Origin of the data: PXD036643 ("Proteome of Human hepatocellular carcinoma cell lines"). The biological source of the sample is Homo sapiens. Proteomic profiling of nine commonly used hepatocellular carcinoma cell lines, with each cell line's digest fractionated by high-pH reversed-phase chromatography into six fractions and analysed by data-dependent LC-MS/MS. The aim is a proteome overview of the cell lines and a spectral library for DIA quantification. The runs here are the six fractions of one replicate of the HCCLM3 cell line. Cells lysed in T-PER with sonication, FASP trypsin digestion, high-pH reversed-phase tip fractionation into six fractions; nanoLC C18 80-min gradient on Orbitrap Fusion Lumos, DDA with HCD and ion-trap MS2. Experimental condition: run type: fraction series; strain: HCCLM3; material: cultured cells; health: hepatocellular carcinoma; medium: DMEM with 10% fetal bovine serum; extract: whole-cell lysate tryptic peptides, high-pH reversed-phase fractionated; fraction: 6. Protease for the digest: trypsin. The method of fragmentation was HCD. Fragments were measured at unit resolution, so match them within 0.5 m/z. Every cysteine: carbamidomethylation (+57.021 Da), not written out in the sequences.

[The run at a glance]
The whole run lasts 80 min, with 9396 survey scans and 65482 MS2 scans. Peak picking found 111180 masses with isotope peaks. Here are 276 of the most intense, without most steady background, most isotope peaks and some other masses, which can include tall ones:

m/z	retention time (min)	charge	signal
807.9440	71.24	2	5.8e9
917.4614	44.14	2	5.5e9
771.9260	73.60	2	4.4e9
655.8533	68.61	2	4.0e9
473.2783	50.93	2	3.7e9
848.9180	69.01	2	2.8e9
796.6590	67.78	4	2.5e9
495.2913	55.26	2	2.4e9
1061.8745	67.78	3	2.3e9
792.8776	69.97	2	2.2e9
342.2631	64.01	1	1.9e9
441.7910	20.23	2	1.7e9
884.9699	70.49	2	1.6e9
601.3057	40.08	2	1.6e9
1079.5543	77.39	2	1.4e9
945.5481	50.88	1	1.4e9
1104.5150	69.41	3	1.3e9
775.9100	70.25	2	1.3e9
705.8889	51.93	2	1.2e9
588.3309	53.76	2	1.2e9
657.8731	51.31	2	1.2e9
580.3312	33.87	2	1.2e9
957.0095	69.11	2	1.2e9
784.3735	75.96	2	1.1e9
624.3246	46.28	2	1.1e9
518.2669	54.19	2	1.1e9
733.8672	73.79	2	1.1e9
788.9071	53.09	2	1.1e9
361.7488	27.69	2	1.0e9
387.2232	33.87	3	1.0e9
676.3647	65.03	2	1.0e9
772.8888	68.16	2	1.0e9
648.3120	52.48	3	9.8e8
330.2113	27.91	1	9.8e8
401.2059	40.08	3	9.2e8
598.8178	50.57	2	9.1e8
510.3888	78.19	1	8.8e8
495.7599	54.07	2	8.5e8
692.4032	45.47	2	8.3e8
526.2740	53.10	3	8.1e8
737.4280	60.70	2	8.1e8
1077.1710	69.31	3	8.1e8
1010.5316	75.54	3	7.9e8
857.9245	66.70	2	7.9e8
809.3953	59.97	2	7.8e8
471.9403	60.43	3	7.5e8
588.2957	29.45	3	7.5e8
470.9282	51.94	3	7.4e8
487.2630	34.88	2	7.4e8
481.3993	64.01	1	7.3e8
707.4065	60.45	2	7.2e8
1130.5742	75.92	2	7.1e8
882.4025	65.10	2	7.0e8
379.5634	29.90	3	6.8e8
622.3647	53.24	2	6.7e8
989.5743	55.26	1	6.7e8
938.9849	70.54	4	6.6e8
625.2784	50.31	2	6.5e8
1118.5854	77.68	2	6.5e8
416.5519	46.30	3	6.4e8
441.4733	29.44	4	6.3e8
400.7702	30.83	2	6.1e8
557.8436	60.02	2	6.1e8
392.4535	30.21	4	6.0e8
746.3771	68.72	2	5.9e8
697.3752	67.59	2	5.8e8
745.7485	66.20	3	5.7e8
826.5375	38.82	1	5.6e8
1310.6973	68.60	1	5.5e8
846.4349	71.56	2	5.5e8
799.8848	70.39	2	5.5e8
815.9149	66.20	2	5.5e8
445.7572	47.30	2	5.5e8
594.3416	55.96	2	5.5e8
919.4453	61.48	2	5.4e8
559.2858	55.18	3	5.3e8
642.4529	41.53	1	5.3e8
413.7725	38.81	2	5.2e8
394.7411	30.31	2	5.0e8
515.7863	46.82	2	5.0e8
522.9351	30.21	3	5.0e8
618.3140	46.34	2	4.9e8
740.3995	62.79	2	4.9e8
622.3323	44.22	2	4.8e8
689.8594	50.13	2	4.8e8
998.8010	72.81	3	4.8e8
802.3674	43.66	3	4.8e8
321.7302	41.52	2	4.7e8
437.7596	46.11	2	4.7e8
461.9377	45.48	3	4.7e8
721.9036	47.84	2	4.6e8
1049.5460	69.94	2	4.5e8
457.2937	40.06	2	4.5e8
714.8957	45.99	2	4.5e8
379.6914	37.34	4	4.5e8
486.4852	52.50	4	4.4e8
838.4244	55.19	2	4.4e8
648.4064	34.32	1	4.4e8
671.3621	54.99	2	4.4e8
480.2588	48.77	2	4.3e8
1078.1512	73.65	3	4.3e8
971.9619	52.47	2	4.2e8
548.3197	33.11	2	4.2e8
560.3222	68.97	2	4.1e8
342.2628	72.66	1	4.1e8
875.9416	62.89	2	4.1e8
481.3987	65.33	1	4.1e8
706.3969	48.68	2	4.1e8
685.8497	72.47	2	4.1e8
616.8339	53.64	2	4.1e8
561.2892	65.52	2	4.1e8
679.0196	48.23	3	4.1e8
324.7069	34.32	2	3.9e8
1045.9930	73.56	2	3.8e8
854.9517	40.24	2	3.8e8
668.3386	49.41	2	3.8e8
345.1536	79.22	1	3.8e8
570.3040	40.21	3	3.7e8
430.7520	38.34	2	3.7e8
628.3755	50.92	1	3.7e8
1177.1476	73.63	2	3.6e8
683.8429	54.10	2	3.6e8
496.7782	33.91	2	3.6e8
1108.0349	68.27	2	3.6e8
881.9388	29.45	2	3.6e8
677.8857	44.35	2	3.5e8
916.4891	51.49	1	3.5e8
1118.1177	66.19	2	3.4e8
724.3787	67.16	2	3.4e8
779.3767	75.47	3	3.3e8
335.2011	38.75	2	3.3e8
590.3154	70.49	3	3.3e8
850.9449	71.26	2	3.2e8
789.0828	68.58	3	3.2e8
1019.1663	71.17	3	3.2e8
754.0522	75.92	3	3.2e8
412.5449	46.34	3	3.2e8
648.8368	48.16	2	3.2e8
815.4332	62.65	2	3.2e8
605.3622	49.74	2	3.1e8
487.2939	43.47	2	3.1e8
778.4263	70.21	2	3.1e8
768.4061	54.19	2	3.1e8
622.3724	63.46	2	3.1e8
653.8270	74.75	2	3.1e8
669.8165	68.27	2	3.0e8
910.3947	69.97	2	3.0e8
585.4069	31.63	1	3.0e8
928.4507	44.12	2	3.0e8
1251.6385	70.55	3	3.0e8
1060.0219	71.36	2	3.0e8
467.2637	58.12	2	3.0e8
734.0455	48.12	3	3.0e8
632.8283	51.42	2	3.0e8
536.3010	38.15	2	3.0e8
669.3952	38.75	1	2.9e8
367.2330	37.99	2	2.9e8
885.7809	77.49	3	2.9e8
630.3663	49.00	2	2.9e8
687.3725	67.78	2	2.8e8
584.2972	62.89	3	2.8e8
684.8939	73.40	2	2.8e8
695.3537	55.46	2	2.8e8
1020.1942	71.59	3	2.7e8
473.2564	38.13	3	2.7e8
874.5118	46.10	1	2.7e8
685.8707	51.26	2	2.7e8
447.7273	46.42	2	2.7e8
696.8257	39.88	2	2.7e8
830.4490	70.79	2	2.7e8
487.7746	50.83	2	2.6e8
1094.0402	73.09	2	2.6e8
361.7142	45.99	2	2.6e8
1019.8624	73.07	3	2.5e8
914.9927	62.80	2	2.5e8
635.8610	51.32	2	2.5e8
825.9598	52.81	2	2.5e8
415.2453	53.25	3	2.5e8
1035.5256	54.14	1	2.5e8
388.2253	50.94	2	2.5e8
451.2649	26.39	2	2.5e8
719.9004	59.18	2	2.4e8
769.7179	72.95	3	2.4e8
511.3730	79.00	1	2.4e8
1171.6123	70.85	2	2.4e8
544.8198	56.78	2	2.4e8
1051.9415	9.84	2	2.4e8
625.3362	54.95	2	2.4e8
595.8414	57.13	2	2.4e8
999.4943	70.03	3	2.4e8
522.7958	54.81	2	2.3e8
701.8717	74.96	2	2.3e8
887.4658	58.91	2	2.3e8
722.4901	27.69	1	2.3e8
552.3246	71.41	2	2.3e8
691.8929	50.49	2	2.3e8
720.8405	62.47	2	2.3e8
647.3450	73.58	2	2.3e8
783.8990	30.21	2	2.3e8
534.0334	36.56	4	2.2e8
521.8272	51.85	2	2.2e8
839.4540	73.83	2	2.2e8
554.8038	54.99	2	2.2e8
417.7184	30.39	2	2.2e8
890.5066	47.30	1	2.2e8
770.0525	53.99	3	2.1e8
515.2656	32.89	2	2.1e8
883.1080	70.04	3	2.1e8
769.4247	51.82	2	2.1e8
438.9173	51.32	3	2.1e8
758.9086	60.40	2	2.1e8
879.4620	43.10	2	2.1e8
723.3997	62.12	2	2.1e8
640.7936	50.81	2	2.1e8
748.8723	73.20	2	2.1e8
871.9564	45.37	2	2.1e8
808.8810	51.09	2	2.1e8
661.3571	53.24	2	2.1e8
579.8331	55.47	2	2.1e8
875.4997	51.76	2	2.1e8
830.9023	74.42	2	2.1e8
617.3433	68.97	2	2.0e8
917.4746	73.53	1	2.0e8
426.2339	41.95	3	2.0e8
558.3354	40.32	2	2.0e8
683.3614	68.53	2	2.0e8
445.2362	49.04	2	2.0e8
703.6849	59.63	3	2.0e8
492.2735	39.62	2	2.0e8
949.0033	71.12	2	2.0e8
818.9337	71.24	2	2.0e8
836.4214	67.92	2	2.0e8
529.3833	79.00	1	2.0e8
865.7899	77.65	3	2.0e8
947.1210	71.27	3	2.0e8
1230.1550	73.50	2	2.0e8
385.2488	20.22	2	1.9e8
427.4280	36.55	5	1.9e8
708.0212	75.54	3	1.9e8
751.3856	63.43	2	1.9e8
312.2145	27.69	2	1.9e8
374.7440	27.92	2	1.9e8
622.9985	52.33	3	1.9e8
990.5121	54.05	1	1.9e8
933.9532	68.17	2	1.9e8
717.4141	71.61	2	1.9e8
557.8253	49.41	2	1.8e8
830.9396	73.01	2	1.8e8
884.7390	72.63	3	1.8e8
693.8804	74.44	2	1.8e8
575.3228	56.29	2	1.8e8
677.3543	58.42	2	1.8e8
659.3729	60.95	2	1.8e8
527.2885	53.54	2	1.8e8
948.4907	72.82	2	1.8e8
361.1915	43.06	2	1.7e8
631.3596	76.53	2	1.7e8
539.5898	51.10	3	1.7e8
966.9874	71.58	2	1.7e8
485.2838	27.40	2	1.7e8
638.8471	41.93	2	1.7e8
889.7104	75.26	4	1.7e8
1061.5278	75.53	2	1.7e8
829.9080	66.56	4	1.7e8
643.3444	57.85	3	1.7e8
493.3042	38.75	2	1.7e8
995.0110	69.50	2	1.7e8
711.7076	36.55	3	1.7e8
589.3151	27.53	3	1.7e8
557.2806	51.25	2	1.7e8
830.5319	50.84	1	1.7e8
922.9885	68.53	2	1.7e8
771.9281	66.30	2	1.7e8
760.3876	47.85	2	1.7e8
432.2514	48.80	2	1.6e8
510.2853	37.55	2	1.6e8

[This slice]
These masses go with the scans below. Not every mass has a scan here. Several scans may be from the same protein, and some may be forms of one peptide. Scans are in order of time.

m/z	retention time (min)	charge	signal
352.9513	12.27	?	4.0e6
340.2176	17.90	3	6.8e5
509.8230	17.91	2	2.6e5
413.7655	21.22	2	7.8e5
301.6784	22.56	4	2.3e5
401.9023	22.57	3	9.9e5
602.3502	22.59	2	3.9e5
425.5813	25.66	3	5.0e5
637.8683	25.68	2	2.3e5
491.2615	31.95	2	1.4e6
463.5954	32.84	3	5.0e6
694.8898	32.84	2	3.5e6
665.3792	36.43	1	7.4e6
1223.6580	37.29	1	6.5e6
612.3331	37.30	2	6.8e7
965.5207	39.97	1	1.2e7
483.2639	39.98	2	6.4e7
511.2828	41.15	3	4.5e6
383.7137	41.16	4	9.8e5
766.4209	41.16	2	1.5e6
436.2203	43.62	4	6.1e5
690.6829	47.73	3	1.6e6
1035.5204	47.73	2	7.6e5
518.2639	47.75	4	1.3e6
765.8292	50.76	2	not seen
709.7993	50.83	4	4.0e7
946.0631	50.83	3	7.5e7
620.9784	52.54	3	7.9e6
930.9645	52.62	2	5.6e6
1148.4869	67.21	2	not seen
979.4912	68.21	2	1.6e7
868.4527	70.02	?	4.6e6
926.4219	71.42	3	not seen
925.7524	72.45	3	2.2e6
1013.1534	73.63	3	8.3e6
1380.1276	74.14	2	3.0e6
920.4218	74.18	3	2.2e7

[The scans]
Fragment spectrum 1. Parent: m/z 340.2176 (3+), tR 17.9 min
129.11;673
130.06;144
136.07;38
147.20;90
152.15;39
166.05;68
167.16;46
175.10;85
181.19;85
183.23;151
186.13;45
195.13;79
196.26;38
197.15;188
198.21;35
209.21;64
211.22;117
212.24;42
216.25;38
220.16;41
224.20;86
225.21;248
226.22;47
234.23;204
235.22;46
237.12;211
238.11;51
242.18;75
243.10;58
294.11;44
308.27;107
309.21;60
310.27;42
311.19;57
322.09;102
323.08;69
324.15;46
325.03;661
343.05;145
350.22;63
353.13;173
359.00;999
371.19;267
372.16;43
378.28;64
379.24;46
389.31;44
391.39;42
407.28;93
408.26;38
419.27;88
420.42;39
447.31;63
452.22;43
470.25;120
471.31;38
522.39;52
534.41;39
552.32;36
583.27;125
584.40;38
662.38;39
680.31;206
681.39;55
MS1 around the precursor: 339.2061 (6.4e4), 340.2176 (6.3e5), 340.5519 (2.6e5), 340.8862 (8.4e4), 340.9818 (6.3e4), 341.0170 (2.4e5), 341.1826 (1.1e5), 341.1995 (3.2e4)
Fragment assignments:
y1 147.20
y2 234.23
y3 371.19
y4 470.25
y5 583.27
y6 680.31
y7++ 389.31
b2 242.18
b6++ 325.03
y1-H2O 129.11
y3-H2O 353.13
b2-H2O 224.20
b2-NH3 225.21
a3 311.19
y3 13C 372.16
y4 13C 471.31
y5 13C 584.40
y6 13C 681.39
Call: KIPPLVHSK (very high, 99%)

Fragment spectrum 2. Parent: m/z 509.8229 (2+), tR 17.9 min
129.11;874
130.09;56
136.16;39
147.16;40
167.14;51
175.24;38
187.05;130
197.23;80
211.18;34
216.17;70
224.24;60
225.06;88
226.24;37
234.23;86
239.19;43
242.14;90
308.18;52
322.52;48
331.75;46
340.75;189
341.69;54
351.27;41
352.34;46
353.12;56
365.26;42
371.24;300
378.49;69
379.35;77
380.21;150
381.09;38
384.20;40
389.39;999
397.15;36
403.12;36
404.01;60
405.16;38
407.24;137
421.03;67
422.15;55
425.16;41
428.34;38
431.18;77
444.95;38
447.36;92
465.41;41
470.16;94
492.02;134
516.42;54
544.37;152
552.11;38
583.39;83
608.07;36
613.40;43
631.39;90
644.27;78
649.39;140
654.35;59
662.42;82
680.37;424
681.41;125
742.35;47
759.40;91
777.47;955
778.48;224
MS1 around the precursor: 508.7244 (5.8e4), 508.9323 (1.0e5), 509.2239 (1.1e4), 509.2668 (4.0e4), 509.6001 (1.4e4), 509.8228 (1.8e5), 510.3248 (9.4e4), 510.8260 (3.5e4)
Same neutral mass as scan 1, in a different charge state and at about the same time. Recurring here: scan 1's b2, y1, y2, y3, y4, y5, y6 and y7++.
Fragment assignments:
y1 147.16
y2 234.23
y3 371.24
y4 470.16
y5 583.39
y6 680.37
y6++ 340.75
y7 777.47
y7++ 389.39
b2 242.14
y1-H2O 129.11
y2-H2O 216.17
y6-H2O 662.42
y7-H2O 759.40
y7-H2O++ 380.21
b2-H2O 224.24
b2-NH3 225.06
b6-NH3 631.39
y6 13C 681.41
y7 13C 778.48
Call: KIPPLVHSK (very high, 99%)

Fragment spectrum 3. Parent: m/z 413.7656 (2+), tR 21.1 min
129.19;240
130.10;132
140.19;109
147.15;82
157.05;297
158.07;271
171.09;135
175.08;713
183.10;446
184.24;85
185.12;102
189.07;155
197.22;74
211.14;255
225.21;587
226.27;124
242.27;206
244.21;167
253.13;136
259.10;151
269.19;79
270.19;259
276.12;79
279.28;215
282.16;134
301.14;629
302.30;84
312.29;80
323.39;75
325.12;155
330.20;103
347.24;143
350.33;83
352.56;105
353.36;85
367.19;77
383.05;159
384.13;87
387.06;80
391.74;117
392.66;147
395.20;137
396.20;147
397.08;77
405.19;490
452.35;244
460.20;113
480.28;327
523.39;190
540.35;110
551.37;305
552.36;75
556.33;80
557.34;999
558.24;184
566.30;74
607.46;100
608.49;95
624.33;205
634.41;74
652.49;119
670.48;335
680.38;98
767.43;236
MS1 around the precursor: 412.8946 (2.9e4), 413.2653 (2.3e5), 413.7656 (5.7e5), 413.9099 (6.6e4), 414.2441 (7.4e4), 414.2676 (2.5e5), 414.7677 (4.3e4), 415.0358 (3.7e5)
Fragment assignments:
y1 175.08
y2 276.12
y3 347.24
y4 460.20
y5 557.34
y5++ 279.28
y6 670.48
b2 270.19
b3 367.19
b4 480.28
b5 551.37
b6 652.49
y2-NH3 259.10
y3-NH3 330.20
y5-NH3 540.35
b2-NH3 253.13
b6-H2O 634.41
a1 129.19
a2 242.27
precursor-H2O++ 405.19
b5 13C 552.36
y5 13C 558.24
Call: RLPIATR (very high, 99%)

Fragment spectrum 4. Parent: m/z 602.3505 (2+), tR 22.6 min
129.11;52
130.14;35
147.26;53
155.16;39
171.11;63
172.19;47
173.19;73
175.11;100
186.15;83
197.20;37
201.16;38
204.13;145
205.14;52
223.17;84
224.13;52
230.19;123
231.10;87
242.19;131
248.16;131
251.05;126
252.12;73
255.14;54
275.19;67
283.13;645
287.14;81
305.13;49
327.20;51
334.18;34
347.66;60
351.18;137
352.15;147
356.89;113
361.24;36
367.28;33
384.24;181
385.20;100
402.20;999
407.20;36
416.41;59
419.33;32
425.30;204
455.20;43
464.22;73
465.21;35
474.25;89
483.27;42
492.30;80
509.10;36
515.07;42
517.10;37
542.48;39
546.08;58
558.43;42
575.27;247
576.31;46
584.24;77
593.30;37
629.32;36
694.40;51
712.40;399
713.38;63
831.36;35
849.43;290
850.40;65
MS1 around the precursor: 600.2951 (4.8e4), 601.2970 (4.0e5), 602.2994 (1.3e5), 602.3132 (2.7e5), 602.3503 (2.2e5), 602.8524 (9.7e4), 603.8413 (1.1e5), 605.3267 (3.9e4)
Fragment assignments:
y1 175.11
y3 361.24
y4 474.25
y5 575.27
y6 712.40
y6++ 356.89
y7 849.43
y7++ 425.30
b2 171.11
b3 242.19
b5 492.30
b6 629.32
y6-H2O 694.40
y7-H2O 831.36
a4 327.20
y5 13C 576.31
y6 13C 713.38
y7 13C 850.40
Call: LGAIHHTISVR (very high, 99%)

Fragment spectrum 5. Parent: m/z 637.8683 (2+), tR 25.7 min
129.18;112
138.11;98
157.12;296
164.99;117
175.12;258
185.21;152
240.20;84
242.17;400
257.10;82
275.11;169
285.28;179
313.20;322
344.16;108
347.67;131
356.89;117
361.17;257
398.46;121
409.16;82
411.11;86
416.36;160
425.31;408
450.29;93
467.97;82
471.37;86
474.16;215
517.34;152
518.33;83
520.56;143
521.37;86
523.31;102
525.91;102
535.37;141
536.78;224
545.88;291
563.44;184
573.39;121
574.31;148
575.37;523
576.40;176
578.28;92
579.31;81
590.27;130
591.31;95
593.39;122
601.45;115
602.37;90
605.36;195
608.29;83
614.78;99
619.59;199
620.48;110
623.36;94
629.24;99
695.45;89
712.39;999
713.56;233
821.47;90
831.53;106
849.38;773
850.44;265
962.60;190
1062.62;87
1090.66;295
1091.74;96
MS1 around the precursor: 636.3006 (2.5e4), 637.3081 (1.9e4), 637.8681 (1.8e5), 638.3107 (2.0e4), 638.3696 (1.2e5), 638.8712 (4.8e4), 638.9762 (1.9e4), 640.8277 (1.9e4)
Relative to scan 4, the neutral mass is about 71.04 Da heavier. Shared peaks include that scan's y1, y3, y5, y6, y6++, y7 and y7++. Moved by the same mass: that scan's b2 to 242.17 (b3 here), b3 to 313.20 (b4 here), b5 to 563.44 (b6 here).
Fragment assignments:
y1 175.12
y3 361.17
y5 575.37
y6 712.39
y6++ 356.89
y7 849.38
y7++ 425.31
y8 962.60
y9++ 517.34
y10 1090.66
y10++ 545.88
b2 185.21
b3 242.17
b4 313.20
b6 563.44
y3-NH3 344.16
a4 285.28
a6 535.37
a2 or y1-H2O 157.12
y5 13C 576.40
y6 13C 713.56
y7 13C 850.44
y10 13C 1091.74
Call: ALGAIHHTISVR (very high, 99%)

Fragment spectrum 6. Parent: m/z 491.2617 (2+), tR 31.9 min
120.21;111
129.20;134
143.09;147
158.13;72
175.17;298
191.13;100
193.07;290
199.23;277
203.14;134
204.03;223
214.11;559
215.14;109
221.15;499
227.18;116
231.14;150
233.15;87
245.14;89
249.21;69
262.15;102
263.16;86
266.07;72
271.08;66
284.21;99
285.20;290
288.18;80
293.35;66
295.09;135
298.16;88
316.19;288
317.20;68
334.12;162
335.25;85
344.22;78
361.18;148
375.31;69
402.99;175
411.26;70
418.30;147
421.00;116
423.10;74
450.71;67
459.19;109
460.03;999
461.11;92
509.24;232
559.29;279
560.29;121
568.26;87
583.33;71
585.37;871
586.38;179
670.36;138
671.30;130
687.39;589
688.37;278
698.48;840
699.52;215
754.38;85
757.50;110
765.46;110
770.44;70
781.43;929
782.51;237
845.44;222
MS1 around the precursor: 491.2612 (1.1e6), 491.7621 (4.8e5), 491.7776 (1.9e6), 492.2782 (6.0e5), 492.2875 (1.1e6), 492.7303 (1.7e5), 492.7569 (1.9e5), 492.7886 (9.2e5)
Fragment assignments:
y1 175.17
y2 262.15
y3 361.18
y5 559.29
y6 687.39
b2 295.09
b3 423.10
y1-NH3 158.13
y6-NH3 670.36
y5 13C 560.29
y6 13C 688.37
Call: FM(+15.99)QVVVSR (very high, 99%)

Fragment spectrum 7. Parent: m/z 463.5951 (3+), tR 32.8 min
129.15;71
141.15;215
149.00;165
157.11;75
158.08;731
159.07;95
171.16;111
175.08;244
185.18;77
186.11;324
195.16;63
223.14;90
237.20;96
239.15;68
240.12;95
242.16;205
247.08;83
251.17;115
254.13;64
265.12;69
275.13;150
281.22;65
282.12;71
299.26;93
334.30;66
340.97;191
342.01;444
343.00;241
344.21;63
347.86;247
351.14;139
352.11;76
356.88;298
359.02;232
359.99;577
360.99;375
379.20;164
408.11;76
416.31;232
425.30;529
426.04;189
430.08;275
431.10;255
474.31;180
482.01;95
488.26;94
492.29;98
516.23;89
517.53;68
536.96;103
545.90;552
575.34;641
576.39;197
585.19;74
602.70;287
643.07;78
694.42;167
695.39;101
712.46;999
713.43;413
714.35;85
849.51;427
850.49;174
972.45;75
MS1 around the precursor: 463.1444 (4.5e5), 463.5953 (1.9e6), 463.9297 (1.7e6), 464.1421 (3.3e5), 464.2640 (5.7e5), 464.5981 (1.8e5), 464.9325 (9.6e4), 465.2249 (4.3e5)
Relative to scan 5, the neutral mass is about 114.04 Da heavier. Recurring here: that scan's y1, y5, y6, y6++, y7, y7++, y9++ and y10++. Moved by the same mass: that scan's b2 to 299.26 (b3 here).
Fragment assignments:
y1 175.08
y4 474.31
y5 575.34
y6 712.46
y6++ 356.88
y7 849.51
y7++ 425.30
y8++ 482.01
y9++ 517.53
y10++ 545.90
y11++ 602.70
b2 186.11
b3 299.26
y1-H2O 157.11
y6-H2O 694.42
y6-H2O++ 347.86
y7-H2O++ 416.31
y10-H2O++ 536.96
b3-H2O 281.22
b3-NH3 282.12
a2 158.08
y5 13C 576.39
y6 13C 713.43
y7 13C 850.49
Call: NALGAIHHTISVR (very high, 99%)

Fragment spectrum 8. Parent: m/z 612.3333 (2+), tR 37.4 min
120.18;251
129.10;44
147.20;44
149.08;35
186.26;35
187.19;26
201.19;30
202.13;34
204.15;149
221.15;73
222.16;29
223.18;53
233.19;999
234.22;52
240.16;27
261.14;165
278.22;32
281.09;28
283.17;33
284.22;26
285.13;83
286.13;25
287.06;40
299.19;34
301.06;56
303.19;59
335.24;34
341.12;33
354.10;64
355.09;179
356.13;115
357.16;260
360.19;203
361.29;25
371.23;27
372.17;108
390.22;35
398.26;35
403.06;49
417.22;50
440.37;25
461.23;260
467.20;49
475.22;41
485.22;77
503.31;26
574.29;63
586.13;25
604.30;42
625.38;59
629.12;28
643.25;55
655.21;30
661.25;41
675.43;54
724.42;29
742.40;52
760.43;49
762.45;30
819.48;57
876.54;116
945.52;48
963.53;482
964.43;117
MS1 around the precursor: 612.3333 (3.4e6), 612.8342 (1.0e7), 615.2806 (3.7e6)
Fragment assignments:
y1 147.20
y2 204.15
y3 303.19
y4 360.19
y5 461.23
y6 574.29
y7 675.43
y8 762.45
y9 819.48
y10 876.54
y11 963.53
b2 261.14
y1-H2O 129.10
y3-H2O 285.13
y11-H2O 945.52
a2 233.19
y4 13C 361.29
y11 13C 964.43
Call: FISGGSTITGVGK (very high, 99%)

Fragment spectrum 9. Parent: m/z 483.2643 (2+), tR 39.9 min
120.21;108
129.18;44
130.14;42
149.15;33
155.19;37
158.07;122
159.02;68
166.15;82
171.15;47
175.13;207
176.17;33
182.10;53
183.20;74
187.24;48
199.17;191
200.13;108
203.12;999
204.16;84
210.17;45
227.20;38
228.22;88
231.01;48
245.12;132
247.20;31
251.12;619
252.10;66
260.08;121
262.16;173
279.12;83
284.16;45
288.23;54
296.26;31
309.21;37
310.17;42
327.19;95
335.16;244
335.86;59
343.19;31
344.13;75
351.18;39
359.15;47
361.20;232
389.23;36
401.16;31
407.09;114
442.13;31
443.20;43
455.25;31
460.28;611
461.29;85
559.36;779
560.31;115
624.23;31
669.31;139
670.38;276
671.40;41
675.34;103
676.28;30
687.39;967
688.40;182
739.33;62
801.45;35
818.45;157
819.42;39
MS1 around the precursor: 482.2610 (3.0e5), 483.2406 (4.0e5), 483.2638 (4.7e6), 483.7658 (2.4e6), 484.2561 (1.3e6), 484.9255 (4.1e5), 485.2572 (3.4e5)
Relative to scan 6, the neutral mass is about 15.99 Da lighter. The peaks in common include that scan's y1, y2, y3, y5 and y6. Shifted by that mass: that scan's b2 to 279.12, b3 to 407.09.
Fragment assignments:
y1 175.13
y2 262.16
y3 361.20
y4 460.28
y5 559.36
y6 687.39
y7 818.45
b2 279.12
b3 407.09
y1-NH3 158.07
y2-NH3 245.12
y3-H2O 343.19
y4-NH3 443.20
y6-NH3 670.38
y6-H2O++ 335.16
y7-NH3 801.45
b3-H2O 389.23
a2 251.12
y4 13C 461.29
y5 13C 560.31
y6-NH3 13C 671.40
y6 13C 688.40
y7 13C 819.42
Call: FMQVVVSR (very high, 99%)

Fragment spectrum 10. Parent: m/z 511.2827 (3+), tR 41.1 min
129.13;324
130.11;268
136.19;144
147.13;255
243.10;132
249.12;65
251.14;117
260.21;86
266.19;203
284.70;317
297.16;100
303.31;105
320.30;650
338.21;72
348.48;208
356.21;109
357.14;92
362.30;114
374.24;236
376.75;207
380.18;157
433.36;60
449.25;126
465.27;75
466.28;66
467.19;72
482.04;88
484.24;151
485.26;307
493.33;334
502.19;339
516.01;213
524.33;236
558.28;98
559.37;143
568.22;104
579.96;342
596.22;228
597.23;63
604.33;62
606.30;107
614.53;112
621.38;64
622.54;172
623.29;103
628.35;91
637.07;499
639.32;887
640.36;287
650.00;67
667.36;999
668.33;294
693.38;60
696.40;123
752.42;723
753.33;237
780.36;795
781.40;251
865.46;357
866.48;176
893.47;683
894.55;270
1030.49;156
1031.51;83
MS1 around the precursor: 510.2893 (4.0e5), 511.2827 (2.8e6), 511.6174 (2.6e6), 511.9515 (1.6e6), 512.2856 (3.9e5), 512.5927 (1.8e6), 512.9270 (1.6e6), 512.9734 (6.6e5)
Fragment assignments:
y1 147.13
y2 260.21
y3 374.24
y4 502.19
y5 639.32
y6 752.42
y6++ 376.75
y7 865.46
y7++ 433.36
b3 449.25
b4 596.22
b5 667.36
b6 780.36
b7 893.47
b8 1030.49
b8++ 516.01
b9++ 579.96
b10++ 637.07
b11++ 693.38
y1-H2O 129.13
y3-H2O 356.21
y4-H2O 484.24
y4-NH3 485.26
y5-H2O 621.38
a4 568.22
y5++ or b2 320.30
b4 13C 597.23
y5 13C 640.36
b5 13C 668.33
y6 13C 753.33
b6 13C 781.40
y7 13C 866.48
b7 13C 894.55
b8 13C 1031.51
Call: YREFAILHQNLK (very high, 99%)

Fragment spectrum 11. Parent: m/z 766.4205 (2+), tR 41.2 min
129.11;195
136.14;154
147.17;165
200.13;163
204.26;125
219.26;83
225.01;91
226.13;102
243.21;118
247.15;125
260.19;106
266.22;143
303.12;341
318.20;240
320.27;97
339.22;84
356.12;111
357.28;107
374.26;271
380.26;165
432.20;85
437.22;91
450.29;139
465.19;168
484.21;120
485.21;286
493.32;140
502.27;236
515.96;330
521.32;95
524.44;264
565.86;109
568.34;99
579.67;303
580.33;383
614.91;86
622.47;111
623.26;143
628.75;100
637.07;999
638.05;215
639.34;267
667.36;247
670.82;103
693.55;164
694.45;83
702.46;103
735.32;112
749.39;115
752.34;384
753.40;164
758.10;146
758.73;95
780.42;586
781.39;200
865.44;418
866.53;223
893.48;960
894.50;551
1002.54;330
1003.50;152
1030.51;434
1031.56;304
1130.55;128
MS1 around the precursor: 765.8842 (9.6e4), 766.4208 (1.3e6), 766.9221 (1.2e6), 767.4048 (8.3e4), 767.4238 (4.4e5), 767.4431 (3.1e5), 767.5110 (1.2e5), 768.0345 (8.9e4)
Same neutral mass as scan 10, at another charge and at about the same time. Recurring here: that scan's b11++, y1, y2, y3, y4, y5, y6 and y7.
Fragment assignments:
y1 147.17
y2 260.19
y3 374.26
y4 502.27
y5 639.34
y6 752.34
y7 865.44
b2 320.27
b5 667.36
b6 780.42
b7 893.48
b8 1030.51
b8++ 515.96
b10++ 637.07
b11++ 693.55
y1-H2O 129.11
y3-H2O 356.12
y4-H2O 484.21
b2-NH3 303.12
b3-NH3 432.20
a4 568.34
a9 1130.55
y6 13C 753.40
b6 13C 781.39
y7 13C 866.53
b7 13C 894.50
b8 13C 1031.56
Call: YREFAILHQNLK (very high, 99%)

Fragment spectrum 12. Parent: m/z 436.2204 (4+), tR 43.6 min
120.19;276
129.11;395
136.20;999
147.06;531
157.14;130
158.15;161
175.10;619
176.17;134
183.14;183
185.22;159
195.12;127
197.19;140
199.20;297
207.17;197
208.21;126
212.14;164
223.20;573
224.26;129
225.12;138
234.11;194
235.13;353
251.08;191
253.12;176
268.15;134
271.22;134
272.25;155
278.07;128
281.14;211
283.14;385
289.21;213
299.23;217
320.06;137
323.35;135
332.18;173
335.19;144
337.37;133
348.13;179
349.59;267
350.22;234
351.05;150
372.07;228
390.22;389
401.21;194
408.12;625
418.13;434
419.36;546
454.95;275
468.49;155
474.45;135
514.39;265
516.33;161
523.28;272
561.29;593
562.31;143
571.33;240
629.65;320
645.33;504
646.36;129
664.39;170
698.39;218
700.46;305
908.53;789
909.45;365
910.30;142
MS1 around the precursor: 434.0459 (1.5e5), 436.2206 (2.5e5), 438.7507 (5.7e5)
Fragment assignments:
y4 474.45
y5 561.29
y6 698.39
y8 908.53
y8++ 454.95
y11++ 629.65
b7++ 418.13
b3-H2O 320.06
a2 147.06
y1-H2O or b2-H2O 157.14
y1 or b2 175.10
immonium F 120.19
immonium Y 136.20
y5 13C 562.31
y8 13C 909.45
Call: SSYFPDHPLHSISVR (very high, 99%)

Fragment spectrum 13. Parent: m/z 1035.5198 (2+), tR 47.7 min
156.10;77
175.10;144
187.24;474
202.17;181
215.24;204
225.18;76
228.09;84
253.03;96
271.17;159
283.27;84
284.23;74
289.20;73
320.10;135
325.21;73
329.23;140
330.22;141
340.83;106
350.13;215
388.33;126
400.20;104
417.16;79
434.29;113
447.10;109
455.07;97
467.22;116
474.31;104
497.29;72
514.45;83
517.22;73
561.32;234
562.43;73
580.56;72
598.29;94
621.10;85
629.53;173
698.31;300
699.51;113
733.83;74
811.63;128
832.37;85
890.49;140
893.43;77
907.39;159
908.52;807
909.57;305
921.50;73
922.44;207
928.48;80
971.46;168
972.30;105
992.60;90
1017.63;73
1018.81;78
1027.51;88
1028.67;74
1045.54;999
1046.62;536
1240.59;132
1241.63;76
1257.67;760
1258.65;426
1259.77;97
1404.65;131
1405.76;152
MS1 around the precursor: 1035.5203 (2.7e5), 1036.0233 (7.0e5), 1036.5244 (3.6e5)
Relative to scan 12, this peptide measures about 328.17 Da heavier. Shared peaks include scan 12's y4, y5, y6, y8 and y11++.
Fragment assignments:
y1 175.10
y4 474.31
y5 561.32
y6 698.31
y7 811.63
y8 908.52
y9 1045.54
y11 1257.67
y11++ 629.53
y12 1404.65
y16++ 928.48
b2 215.24
b3 329.23
y8-H2O 890.49
y9-H2O++ 514.45
y11-NH3 1240.59
b8-NH3 893.43
a2 187.24
y5 13C 562.43
y8 13C 909.57
y9 13C 1046.62
y11 13C 1258.65
Call: TINSSYFPDHPLHSISVR (very high, 99%)

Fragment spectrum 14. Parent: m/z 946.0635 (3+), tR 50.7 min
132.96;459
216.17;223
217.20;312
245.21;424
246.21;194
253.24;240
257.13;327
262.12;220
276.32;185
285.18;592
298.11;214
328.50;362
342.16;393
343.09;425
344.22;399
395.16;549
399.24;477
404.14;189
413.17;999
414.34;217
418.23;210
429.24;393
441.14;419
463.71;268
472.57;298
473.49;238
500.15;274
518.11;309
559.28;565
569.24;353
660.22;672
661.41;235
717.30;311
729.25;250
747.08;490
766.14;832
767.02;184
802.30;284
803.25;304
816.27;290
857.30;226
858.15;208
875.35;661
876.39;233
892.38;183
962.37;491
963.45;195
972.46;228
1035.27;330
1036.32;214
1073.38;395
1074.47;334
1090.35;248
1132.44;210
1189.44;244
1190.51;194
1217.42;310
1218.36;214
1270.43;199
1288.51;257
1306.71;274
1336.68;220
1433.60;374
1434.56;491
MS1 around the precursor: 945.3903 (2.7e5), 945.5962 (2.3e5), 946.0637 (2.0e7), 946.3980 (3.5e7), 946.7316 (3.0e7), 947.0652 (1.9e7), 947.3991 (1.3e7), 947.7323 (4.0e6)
Fragment assignments:
y2 262.12
y3 399.24
y4 559.28
y6 802.30
y7 962.37
y8 1090.35
y9 1189.44
y11 1433.60
y11++ 717.30
y12++ 766.14
b2 285.18
b3 413.17
b4 500.15
b5 660.22
b7 875.35
b8 1035.27
b8++ 518.11
y15-H2O++ 892.38
y16-H2O++ 972.46
b3-H2O 395.16
b6-H2O 729.25
b7-H2O 857.30
a2 257.13
b11-H2O or b21++ 1288.51
y10 or b22-H2O++ 1336.68
b3 13C 414.34
b5 13C 661.41
b7 13C 876.39
y7 13C 963.45
b8 13C 1036.32
y9 13C 1190.51
Call: HFQSCSQCLSAPPFVQCGWCHDK (very high, 99%)

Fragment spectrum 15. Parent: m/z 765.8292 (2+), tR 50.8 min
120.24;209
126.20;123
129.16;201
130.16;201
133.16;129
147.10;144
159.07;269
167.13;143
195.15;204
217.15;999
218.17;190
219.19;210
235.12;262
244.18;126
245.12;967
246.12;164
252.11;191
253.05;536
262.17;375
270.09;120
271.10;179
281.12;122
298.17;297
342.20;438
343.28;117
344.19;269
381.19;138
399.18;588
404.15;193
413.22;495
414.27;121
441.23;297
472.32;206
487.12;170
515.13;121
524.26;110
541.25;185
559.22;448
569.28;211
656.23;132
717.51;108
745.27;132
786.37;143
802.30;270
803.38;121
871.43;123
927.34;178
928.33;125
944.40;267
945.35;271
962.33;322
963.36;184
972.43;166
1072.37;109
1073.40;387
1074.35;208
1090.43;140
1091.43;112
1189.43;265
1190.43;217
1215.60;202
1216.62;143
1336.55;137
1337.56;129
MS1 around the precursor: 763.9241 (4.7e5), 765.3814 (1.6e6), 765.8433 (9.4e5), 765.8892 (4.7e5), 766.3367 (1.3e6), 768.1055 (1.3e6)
Relative to scan 14, the neutral mass is about 1305.52 Da lighter. Recurring here: scan 14's y2, y3, y4, y6, y7, y8, y9 and y11++.
Fragment assignments:
y1 147.10
y2 262.17
y3 399.18
y4 559.22
y5 745.27
y6 802.30
y7 962.33
y8 1090.43
y9 1189.43
y10 1336.55
y11++ 717.51
b2 195.15
b3 342.20
b4 441.23
b5 569.28
b7 786.37
b8 972.43
y1-H2O 129.16
y2-NH3 245.12
y3-H2O 381.19
y7-NH3 945.35
y8-H2O 1072.37
y8-NH3 1073.40
a2 167.13
a4 413.22
a5 541.25
a8 or y7-H2O 944.40
immonium W 159.07
y6 13C 803.38
y7 13C 963.36
y8-NH3 13C 1074.35
y8 13C 1091.43
y9 13C 1190.43
y10 13C 1337.56
Call: PPFVQCGWCHDK (very high, 99%)

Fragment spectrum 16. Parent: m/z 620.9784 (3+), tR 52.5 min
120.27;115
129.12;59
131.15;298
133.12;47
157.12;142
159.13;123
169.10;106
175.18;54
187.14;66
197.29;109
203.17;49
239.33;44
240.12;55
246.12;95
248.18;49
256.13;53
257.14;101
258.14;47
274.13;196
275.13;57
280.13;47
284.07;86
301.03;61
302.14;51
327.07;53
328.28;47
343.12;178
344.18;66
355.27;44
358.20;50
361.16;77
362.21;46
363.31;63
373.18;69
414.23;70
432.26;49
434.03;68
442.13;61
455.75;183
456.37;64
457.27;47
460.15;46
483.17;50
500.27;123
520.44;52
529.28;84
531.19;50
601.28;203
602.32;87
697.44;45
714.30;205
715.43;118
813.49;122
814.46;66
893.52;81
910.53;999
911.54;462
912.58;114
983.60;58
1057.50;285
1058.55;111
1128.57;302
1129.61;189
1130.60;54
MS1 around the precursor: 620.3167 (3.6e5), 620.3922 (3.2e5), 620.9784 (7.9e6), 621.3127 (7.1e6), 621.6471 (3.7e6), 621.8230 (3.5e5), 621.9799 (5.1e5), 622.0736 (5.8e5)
Fragment assignments:
y1 175.18
y3 363.31
y4 500.27
y5 601.28
y6 714.30
y7 813.49
y8 910.53
y8++ 455.75
y9 1057.50
y10 1128.57
b2 274.13
b3 361.16
b4 432.26
y1-H2O 157.12
y6-NH3 697.44
y8-NH3 893.52
b2-H2O 256.13
b3-H2O 343.12
b4-H2O 414.23
a2 246.12
y9++ or b5-H2O 529.28
immonium F 120.27
y5 13C 602.32
y7 13C 814.46
y8 13C 911.54
y9 13C 1058.55
y10 13C 1129.61
Call: LCSADSVAFPVLTHSTR (very high, 99%)

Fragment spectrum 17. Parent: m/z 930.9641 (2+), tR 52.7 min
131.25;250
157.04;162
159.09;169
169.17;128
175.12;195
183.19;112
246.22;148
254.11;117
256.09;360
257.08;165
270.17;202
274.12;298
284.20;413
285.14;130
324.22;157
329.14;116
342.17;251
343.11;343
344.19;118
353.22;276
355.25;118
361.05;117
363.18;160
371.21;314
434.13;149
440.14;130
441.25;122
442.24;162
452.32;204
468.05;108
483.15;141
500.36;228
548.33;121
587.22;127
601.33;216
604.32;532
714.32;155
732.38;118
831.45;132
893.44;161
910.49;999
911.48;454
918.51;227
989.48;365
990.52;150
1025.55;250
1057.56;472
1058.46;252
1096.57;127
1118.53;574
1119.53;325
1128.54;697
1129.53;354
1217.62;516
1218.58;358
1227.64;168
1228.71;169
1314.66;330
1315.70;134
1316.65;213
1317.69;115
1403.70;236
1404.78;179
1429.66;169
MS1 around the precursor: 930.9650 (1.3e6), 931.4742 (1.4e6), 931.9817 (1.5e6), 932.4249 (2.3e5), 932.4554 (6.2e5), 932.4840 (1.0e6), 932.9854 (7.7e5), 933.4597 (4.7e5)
Same neutral mass as scan 16, at another charge and at about the same time. Recurring here: scan 16's y1, y3, y4, y5, y6, y8, y9 and y10.
Fragment assignments:
y1 175.12
y3 363.18
y4 500.36
y5 601.33
y6 714.32
y8 910.49
y9 1057.56
y10 1128.54
y11 1227.64
y12 1314.66
y13 1429.66
b2 274.12
b3 361.05
y1-H2O 157.04
y4-NH3 483.15
y8-NH3 893.44
b2-H2O 256.09
b3-H2O 343.11
a2 246.22
y8 13C 911.48
y9 13C 1058.46
y10 13C 1129.53
y12 13C 1315.70
Call: LCSADSVAFPVLTHSTR (very high, 99%)

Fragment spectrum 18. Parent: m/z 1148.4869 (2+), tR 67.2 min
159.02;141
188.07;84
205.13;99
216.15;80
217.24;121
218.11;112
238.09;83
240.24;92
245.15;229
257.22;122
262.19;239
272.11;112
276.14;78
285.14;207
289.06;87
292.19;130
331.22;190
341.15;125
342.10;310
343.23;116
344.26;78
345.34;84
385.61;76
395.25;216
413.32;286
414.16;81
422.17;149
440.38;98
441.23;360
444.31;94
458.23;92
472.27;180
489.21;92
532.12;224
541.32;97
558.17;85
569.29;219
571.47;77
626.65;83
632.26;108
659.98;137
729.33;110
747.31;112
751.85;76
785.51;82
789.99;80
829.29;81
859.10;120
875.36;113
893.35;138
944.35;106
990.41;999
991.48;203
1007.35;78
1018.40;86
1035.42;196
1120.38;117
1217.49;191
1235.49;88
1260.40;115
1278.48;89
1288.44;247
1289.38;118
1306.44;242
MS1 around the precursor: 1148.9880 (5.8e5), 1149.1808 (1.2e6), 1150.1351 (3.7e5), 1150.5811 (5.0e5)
Against scan 14, this peptide measures about 540.21 Da lighter. Recurring here: that scan's b2, b3, b7 and b8. Moved by the same mass: scan 14's y6 to 262.19 (y2 here), y7 to 422.17 (y3 here), y11 to 893.35 (y7 here).
Fragment assignments:
y1 205.13
y2 262.19
y3 422.17
y7 893.35
y8 990.41
b2 285.14
b3 413.32
b6 747.31
b7 875.36
b8 1035.42
b10 1235.49
b11 1306.44
y4-H2O 532.12
b3-H2O 395.25
b6-H2O 729.33
b8-NH3 1018.40
b10-H2O 1217.49
b11-H2O 1288.44
a2 257.22
a4 472.27
a8 1007.35
a5 or y5-NH3 632.26
immonium W 159.02
b3 13C 414.16
y8 13C 991.48
b11-H2O 13C 1289.38
Call: HFQSCSQCLSAPPFVQCGW (very high, 99%)

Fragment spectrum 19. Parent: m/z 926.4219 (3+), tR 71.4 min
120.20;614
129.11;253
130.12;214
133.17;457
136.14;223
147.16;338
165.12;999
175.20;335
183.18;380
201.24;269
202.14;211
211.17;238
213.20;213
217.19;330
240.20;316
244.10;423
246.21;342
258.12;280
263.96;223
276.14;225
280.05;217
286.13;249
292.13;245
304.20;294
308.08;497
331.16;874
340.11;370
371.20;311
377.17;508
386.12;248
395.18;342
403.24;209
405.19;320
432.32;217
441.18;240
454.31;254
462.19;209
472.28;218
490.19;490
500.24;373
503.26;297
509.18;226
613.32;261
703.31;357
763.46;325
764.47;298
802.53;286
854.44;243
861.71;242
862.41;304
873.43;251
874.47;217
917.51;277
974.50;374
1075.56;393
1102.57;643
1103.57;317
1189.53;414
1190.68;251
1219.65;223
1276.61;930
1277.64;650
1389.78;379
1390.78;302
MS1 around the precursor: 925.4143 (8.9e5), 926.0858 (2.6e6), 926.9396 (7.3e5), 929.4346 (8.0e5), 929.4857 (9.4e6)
Fragment assignments:
y1 147.16
y2 276.14
y3 377.17
y4 490.19
y6 763.46
y8++ 503.26
y9 1102.57
b2 308.08
b3 395.18
b9++ 509.18
y1-H2O 129.11
y2-H2O 258.12
y4-H2O 472.28
a2 280.05
immonium F 120.20
immonium Y 136.14
Call: FCSINSGLHSYM(+15.99)EMPLECILTEK selected as M+2 (low, 55%) or FCSINSGLHSYMEM(+15.99)PLECILTEK selected as M+2 (low, 45%)

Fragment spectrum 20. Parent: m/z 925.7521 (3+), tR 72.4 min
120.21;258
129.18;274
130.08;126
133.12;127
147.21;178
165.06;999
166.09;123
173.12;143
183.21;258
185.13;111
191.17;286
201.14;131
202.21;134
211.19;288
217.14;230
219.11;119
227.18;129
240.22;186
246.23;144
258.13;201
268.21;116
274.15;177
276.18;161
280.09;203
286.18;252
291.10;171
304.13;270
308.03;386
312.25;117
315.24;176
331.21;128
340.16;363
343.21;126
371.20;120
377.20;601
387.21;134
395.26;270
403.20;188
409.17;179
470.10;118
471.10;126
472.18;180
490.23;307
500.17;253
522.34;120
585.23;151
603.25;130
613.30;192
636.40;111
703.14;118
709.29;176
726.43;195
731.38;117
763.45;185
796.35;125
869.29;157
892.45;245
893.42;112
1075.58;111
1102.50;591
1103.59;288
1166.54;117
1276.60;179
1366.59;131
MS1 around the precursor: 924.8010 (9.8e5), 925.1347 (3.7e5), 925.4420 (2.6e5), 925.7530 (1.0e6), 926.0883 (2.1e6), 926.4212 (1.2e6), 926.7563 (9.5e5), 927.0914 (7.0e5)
Fragment assignments:
y1 147.21
y2 276.18
y3 377.20
y4 490.23
y5 603.25
y6 763.45
y7 892.45
y9 1102.50
b2 308.03
b3 395.26
b6 709.29
y1-H2O 129.18
y2-H2O 258.13
y4-H2O 472.18
a2 280.09
y7 13C 893.42
Call: FCSINSGLHSYMEM(+15.99)PLECILTEK (low, 55%) or FCSINSGLHSYM(+15.99)EMPLECILTEK (low, 40%)

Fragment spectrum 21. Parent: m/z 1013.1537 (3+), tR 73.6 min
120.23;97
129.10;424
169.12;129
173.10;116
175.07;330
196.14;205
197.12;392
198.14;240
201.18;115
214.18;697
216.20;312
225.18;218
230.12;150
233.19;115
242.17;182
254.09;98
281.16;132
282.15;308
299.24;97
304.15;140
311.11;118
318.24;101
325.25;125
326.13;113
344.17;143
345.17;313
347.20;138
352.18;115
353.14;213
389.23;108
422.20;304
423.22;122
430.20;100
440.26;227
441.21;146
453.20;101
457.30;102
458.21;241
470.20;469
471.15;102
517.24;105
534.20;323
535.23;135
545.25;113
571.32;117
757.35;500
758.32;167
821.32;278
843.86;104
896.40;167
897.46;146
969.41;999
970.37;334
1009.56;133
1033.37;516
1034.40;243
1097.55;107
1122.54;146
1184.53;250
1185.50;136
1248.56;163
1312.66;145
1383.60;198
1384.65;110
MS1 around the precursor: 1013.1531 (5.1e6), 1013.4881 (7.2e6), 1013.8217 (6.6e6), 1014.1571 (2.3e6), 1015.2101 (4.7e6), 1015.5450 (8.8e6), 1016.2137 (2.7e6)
Fragment assignments:
y1 175.07
y4 534.20
y7 821.32
y9 1033.37
y11 1248.56
b2 242.17
b3 299.24
b5 457.30
b2-NH3 225.18
b3-H2O 281.16
b3-NH3 282.15
b4-H2O 352.18
b4-NH3 353.14
b5-NH3 440.26
b9-H2O 896.40
b10-H2O 1009.56
b11-H2O 1122.54
a2 214.18
y9++ or y4-NH3 517.24
y4 13C 535.23
y9 13C 1034.40
Call: QIGASLNDDILFGVFAQSKPDSAEPM(+15.99)DR (high, 90%)

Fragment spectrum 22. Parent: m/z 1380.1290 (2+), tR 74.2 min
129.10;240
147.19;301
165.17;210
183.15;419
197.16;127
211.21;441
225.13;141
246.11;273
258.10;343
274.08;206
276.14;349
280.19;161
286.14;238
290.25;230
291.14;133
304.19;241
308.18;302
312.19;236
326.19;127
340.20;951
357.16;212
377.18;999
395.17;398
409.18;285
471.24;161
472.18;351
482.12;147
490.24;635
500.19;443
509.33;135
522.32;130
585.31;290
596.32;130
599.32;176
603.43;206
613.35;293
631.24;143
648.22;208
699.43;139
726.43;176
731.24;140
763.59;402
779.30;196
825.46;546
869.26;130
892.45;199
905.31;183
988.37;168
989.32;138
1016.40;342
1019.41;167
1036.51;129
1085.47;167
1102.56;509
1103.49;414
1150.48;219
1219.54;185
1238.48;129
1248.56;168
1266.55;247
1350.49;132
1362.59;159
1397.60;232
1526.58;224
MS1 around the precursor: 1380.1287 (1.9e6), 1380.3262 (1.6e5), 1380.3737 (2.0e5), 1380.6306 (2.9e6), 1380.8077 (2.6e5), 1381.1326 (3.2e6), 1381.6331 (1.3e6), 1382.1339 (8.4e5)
Fragment assignments:
y1 147.19
y2 276.14
y3 377.18
y4 490.24
y5 603.43
y6 763.59
y7 892.45
y9 1102.56
y11 1362.59
b2 308.18
b3 395.17
b9 1016.40
b11 1266.55
b12 1397.60
b12++ 699.43
b13 1526.58
y1-H2O 129.10
y2-H2O 258.10
y5-H2O 585.31
b10-H2O 1085.47
b11-H2O 1248.56
a2 280.19
Call: FCSINSGLHSYMEMPLECILTEK (very high, 99%)

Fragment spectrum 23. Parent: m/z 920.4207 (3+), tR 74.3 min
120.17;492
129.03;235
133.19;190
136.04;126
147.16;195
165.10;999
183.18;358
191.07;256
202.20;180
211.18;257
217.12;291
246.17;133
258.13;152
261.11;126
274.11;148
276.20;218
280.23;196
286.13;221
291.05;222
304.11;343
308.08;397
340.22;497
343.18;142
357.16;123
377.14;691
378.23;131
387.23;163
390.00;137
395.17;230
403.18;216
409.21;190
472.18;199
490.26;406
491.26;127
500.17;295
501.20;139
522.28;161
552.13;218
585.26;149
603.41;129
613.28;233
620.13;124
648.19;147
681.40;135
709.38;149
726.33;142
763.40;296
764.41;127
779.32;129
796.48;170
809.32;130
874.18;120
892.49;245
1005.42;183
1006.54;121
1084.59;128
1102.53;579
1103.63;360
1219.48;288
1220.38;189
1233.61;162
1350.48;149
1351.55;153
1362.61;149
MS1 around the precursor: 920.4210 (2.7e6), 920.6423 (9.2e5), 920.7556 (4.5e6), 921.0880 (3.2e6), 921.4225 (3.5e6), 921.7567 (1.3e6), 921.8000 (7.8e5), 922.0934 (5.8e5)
The same neutral mass as scan 22, in a different charge state and at about the same time. Shared peaks include that scan's y2, y3, y4, y5, y6, y7, y9 and y11.
Fragment assignments:
y1 147.16
y2 276.20
y3 377.14
y4 490.26
y5 603.41
y6 763.40
y7 892.49
y8 1005.42
y9 1102.53
y10 1233.61
y11 1362.61
b2 308.08
b3 395.17
b6 709.38
y2-H2O 258.13
y9-H2O 1084.59
immonium F 120.17
immonium Y 136.04
y3 13C 378.23
y4 13C 491.26
y6 13C 764.41
y8 13C 1006.54
y9 13C 1103.63
Call: FCSINSGLHSYMEMPLECILTEK (very high, 99%)

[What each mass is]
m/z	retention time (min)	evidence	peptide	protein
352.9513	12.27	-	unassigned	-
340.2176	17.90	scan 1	KIPPLVHSK	CEP170 (or a close relative)
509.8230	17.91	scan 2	KIPPLVHSK	CEP170 (or a close relative)
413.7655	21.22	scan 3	RLPIATR	GAPVD1
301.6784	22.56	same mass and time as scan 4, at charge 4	LGAIHHTISVR	NRCAM
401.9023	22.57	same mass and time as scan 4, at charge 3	LGAIHHTISVR	NRCAM
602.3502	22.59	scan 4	LGAIHHTISVR	NRCAM
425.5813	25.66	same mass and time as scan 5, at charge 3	ALGAIHHTISVR	NRCAM
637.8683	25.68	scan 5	ALGAIHHTISVR	NRCAM
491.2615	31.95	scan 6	FM(+15.99)QVVVSR	MET
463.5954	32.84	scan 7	NALGAIHHTISVR	NRCAM
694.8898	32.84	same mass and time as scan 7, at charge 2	NALGAIHHTISVR	NRCAM
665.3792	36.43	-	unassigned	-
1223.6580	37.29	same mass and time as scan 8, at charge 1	FISGGSTITGVGK	MET
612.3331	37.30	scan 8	FISGGSTITGVGK	MET
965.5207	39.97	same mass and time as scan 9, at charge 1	FMQVVVSR	MET
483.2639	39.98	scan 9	FMQVVVSR	MET
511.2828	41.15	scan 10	YREFAILHQNLK	SNX27
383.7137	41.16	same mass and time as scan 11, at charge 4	YREFAILHQNLK	SNX27
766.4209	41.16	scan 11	YREFAILHQNLK	SNX27
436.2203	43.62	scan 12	SSYFPDHPLHSISVR	MET
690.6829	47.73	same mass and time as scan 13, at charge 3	TINSSYFPDHPLHSISVR	MET
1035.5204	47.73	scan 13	TINSSYFPDHPLHSISVR	MET
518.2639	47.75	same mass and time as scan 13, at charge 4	TINSSYFPDHPLHSISVR	MET
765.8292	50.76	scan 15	PPFVQCGWCHDK	MET
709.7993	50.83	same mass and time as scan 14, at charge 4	HFQSCSQCLSAPPFVQCGWCHDK	MET
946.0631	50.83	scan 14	HFQSCSQCLSAPPFVQCGWCHDK	MET
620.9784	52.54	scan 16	LCSADSVAFPVLTHSTR	GAPVD1
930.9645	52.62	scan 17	LCSADSVAFPVLTHSTR	GAPVD1
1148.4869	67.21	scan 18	HFQSCSQCLSAPPFVQCGW	MET
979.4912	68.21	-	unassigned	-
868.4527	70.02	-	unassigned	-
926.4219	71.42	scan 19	FCSINSGLHSYM(+15.99)EMPLECILTEK selected as M+2 (site uncertain)	MET
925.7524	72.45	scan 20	FCSINSGLHSYMEM(+15.99)PLECILTEK (site uncertain)	MET
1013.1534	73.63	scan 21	QIGASLNDDILFGVFAQSKPDSAEPM(+15.99)DR	MET
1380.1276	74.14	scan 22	FCSINSGLHSYMEMPLECILTEK	MET
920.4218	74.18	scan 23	FCSINSGLHSYMEMPLECILTEK	MET

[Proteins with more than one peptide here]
- Scans 3, 16 and 17: 2 peptides of GTPase-activating protein and VPS9 domain-containing protein 1 (GAPVD1, Q14C86). These scans cover residues 477-483 and 1128-1144 of its 1478 residues.
- Scans 4, 5 and 7: 3 peptides of Neuronal cell adhesion molecule (NRCAM, Q92823). These scans cover residues 344-356 of its 1304 residues.
- Scans 6, 8, 9, 12, 13, 14, 15, 18, 19, 20, 21, 22 and 23: 9 peptides of Hepatocyte growth factor receptor (MET, P08581). These scans cover residues 200-217, 281-303, 332-359, 462-469, 522-544 and 753-765 of its 1390 residues.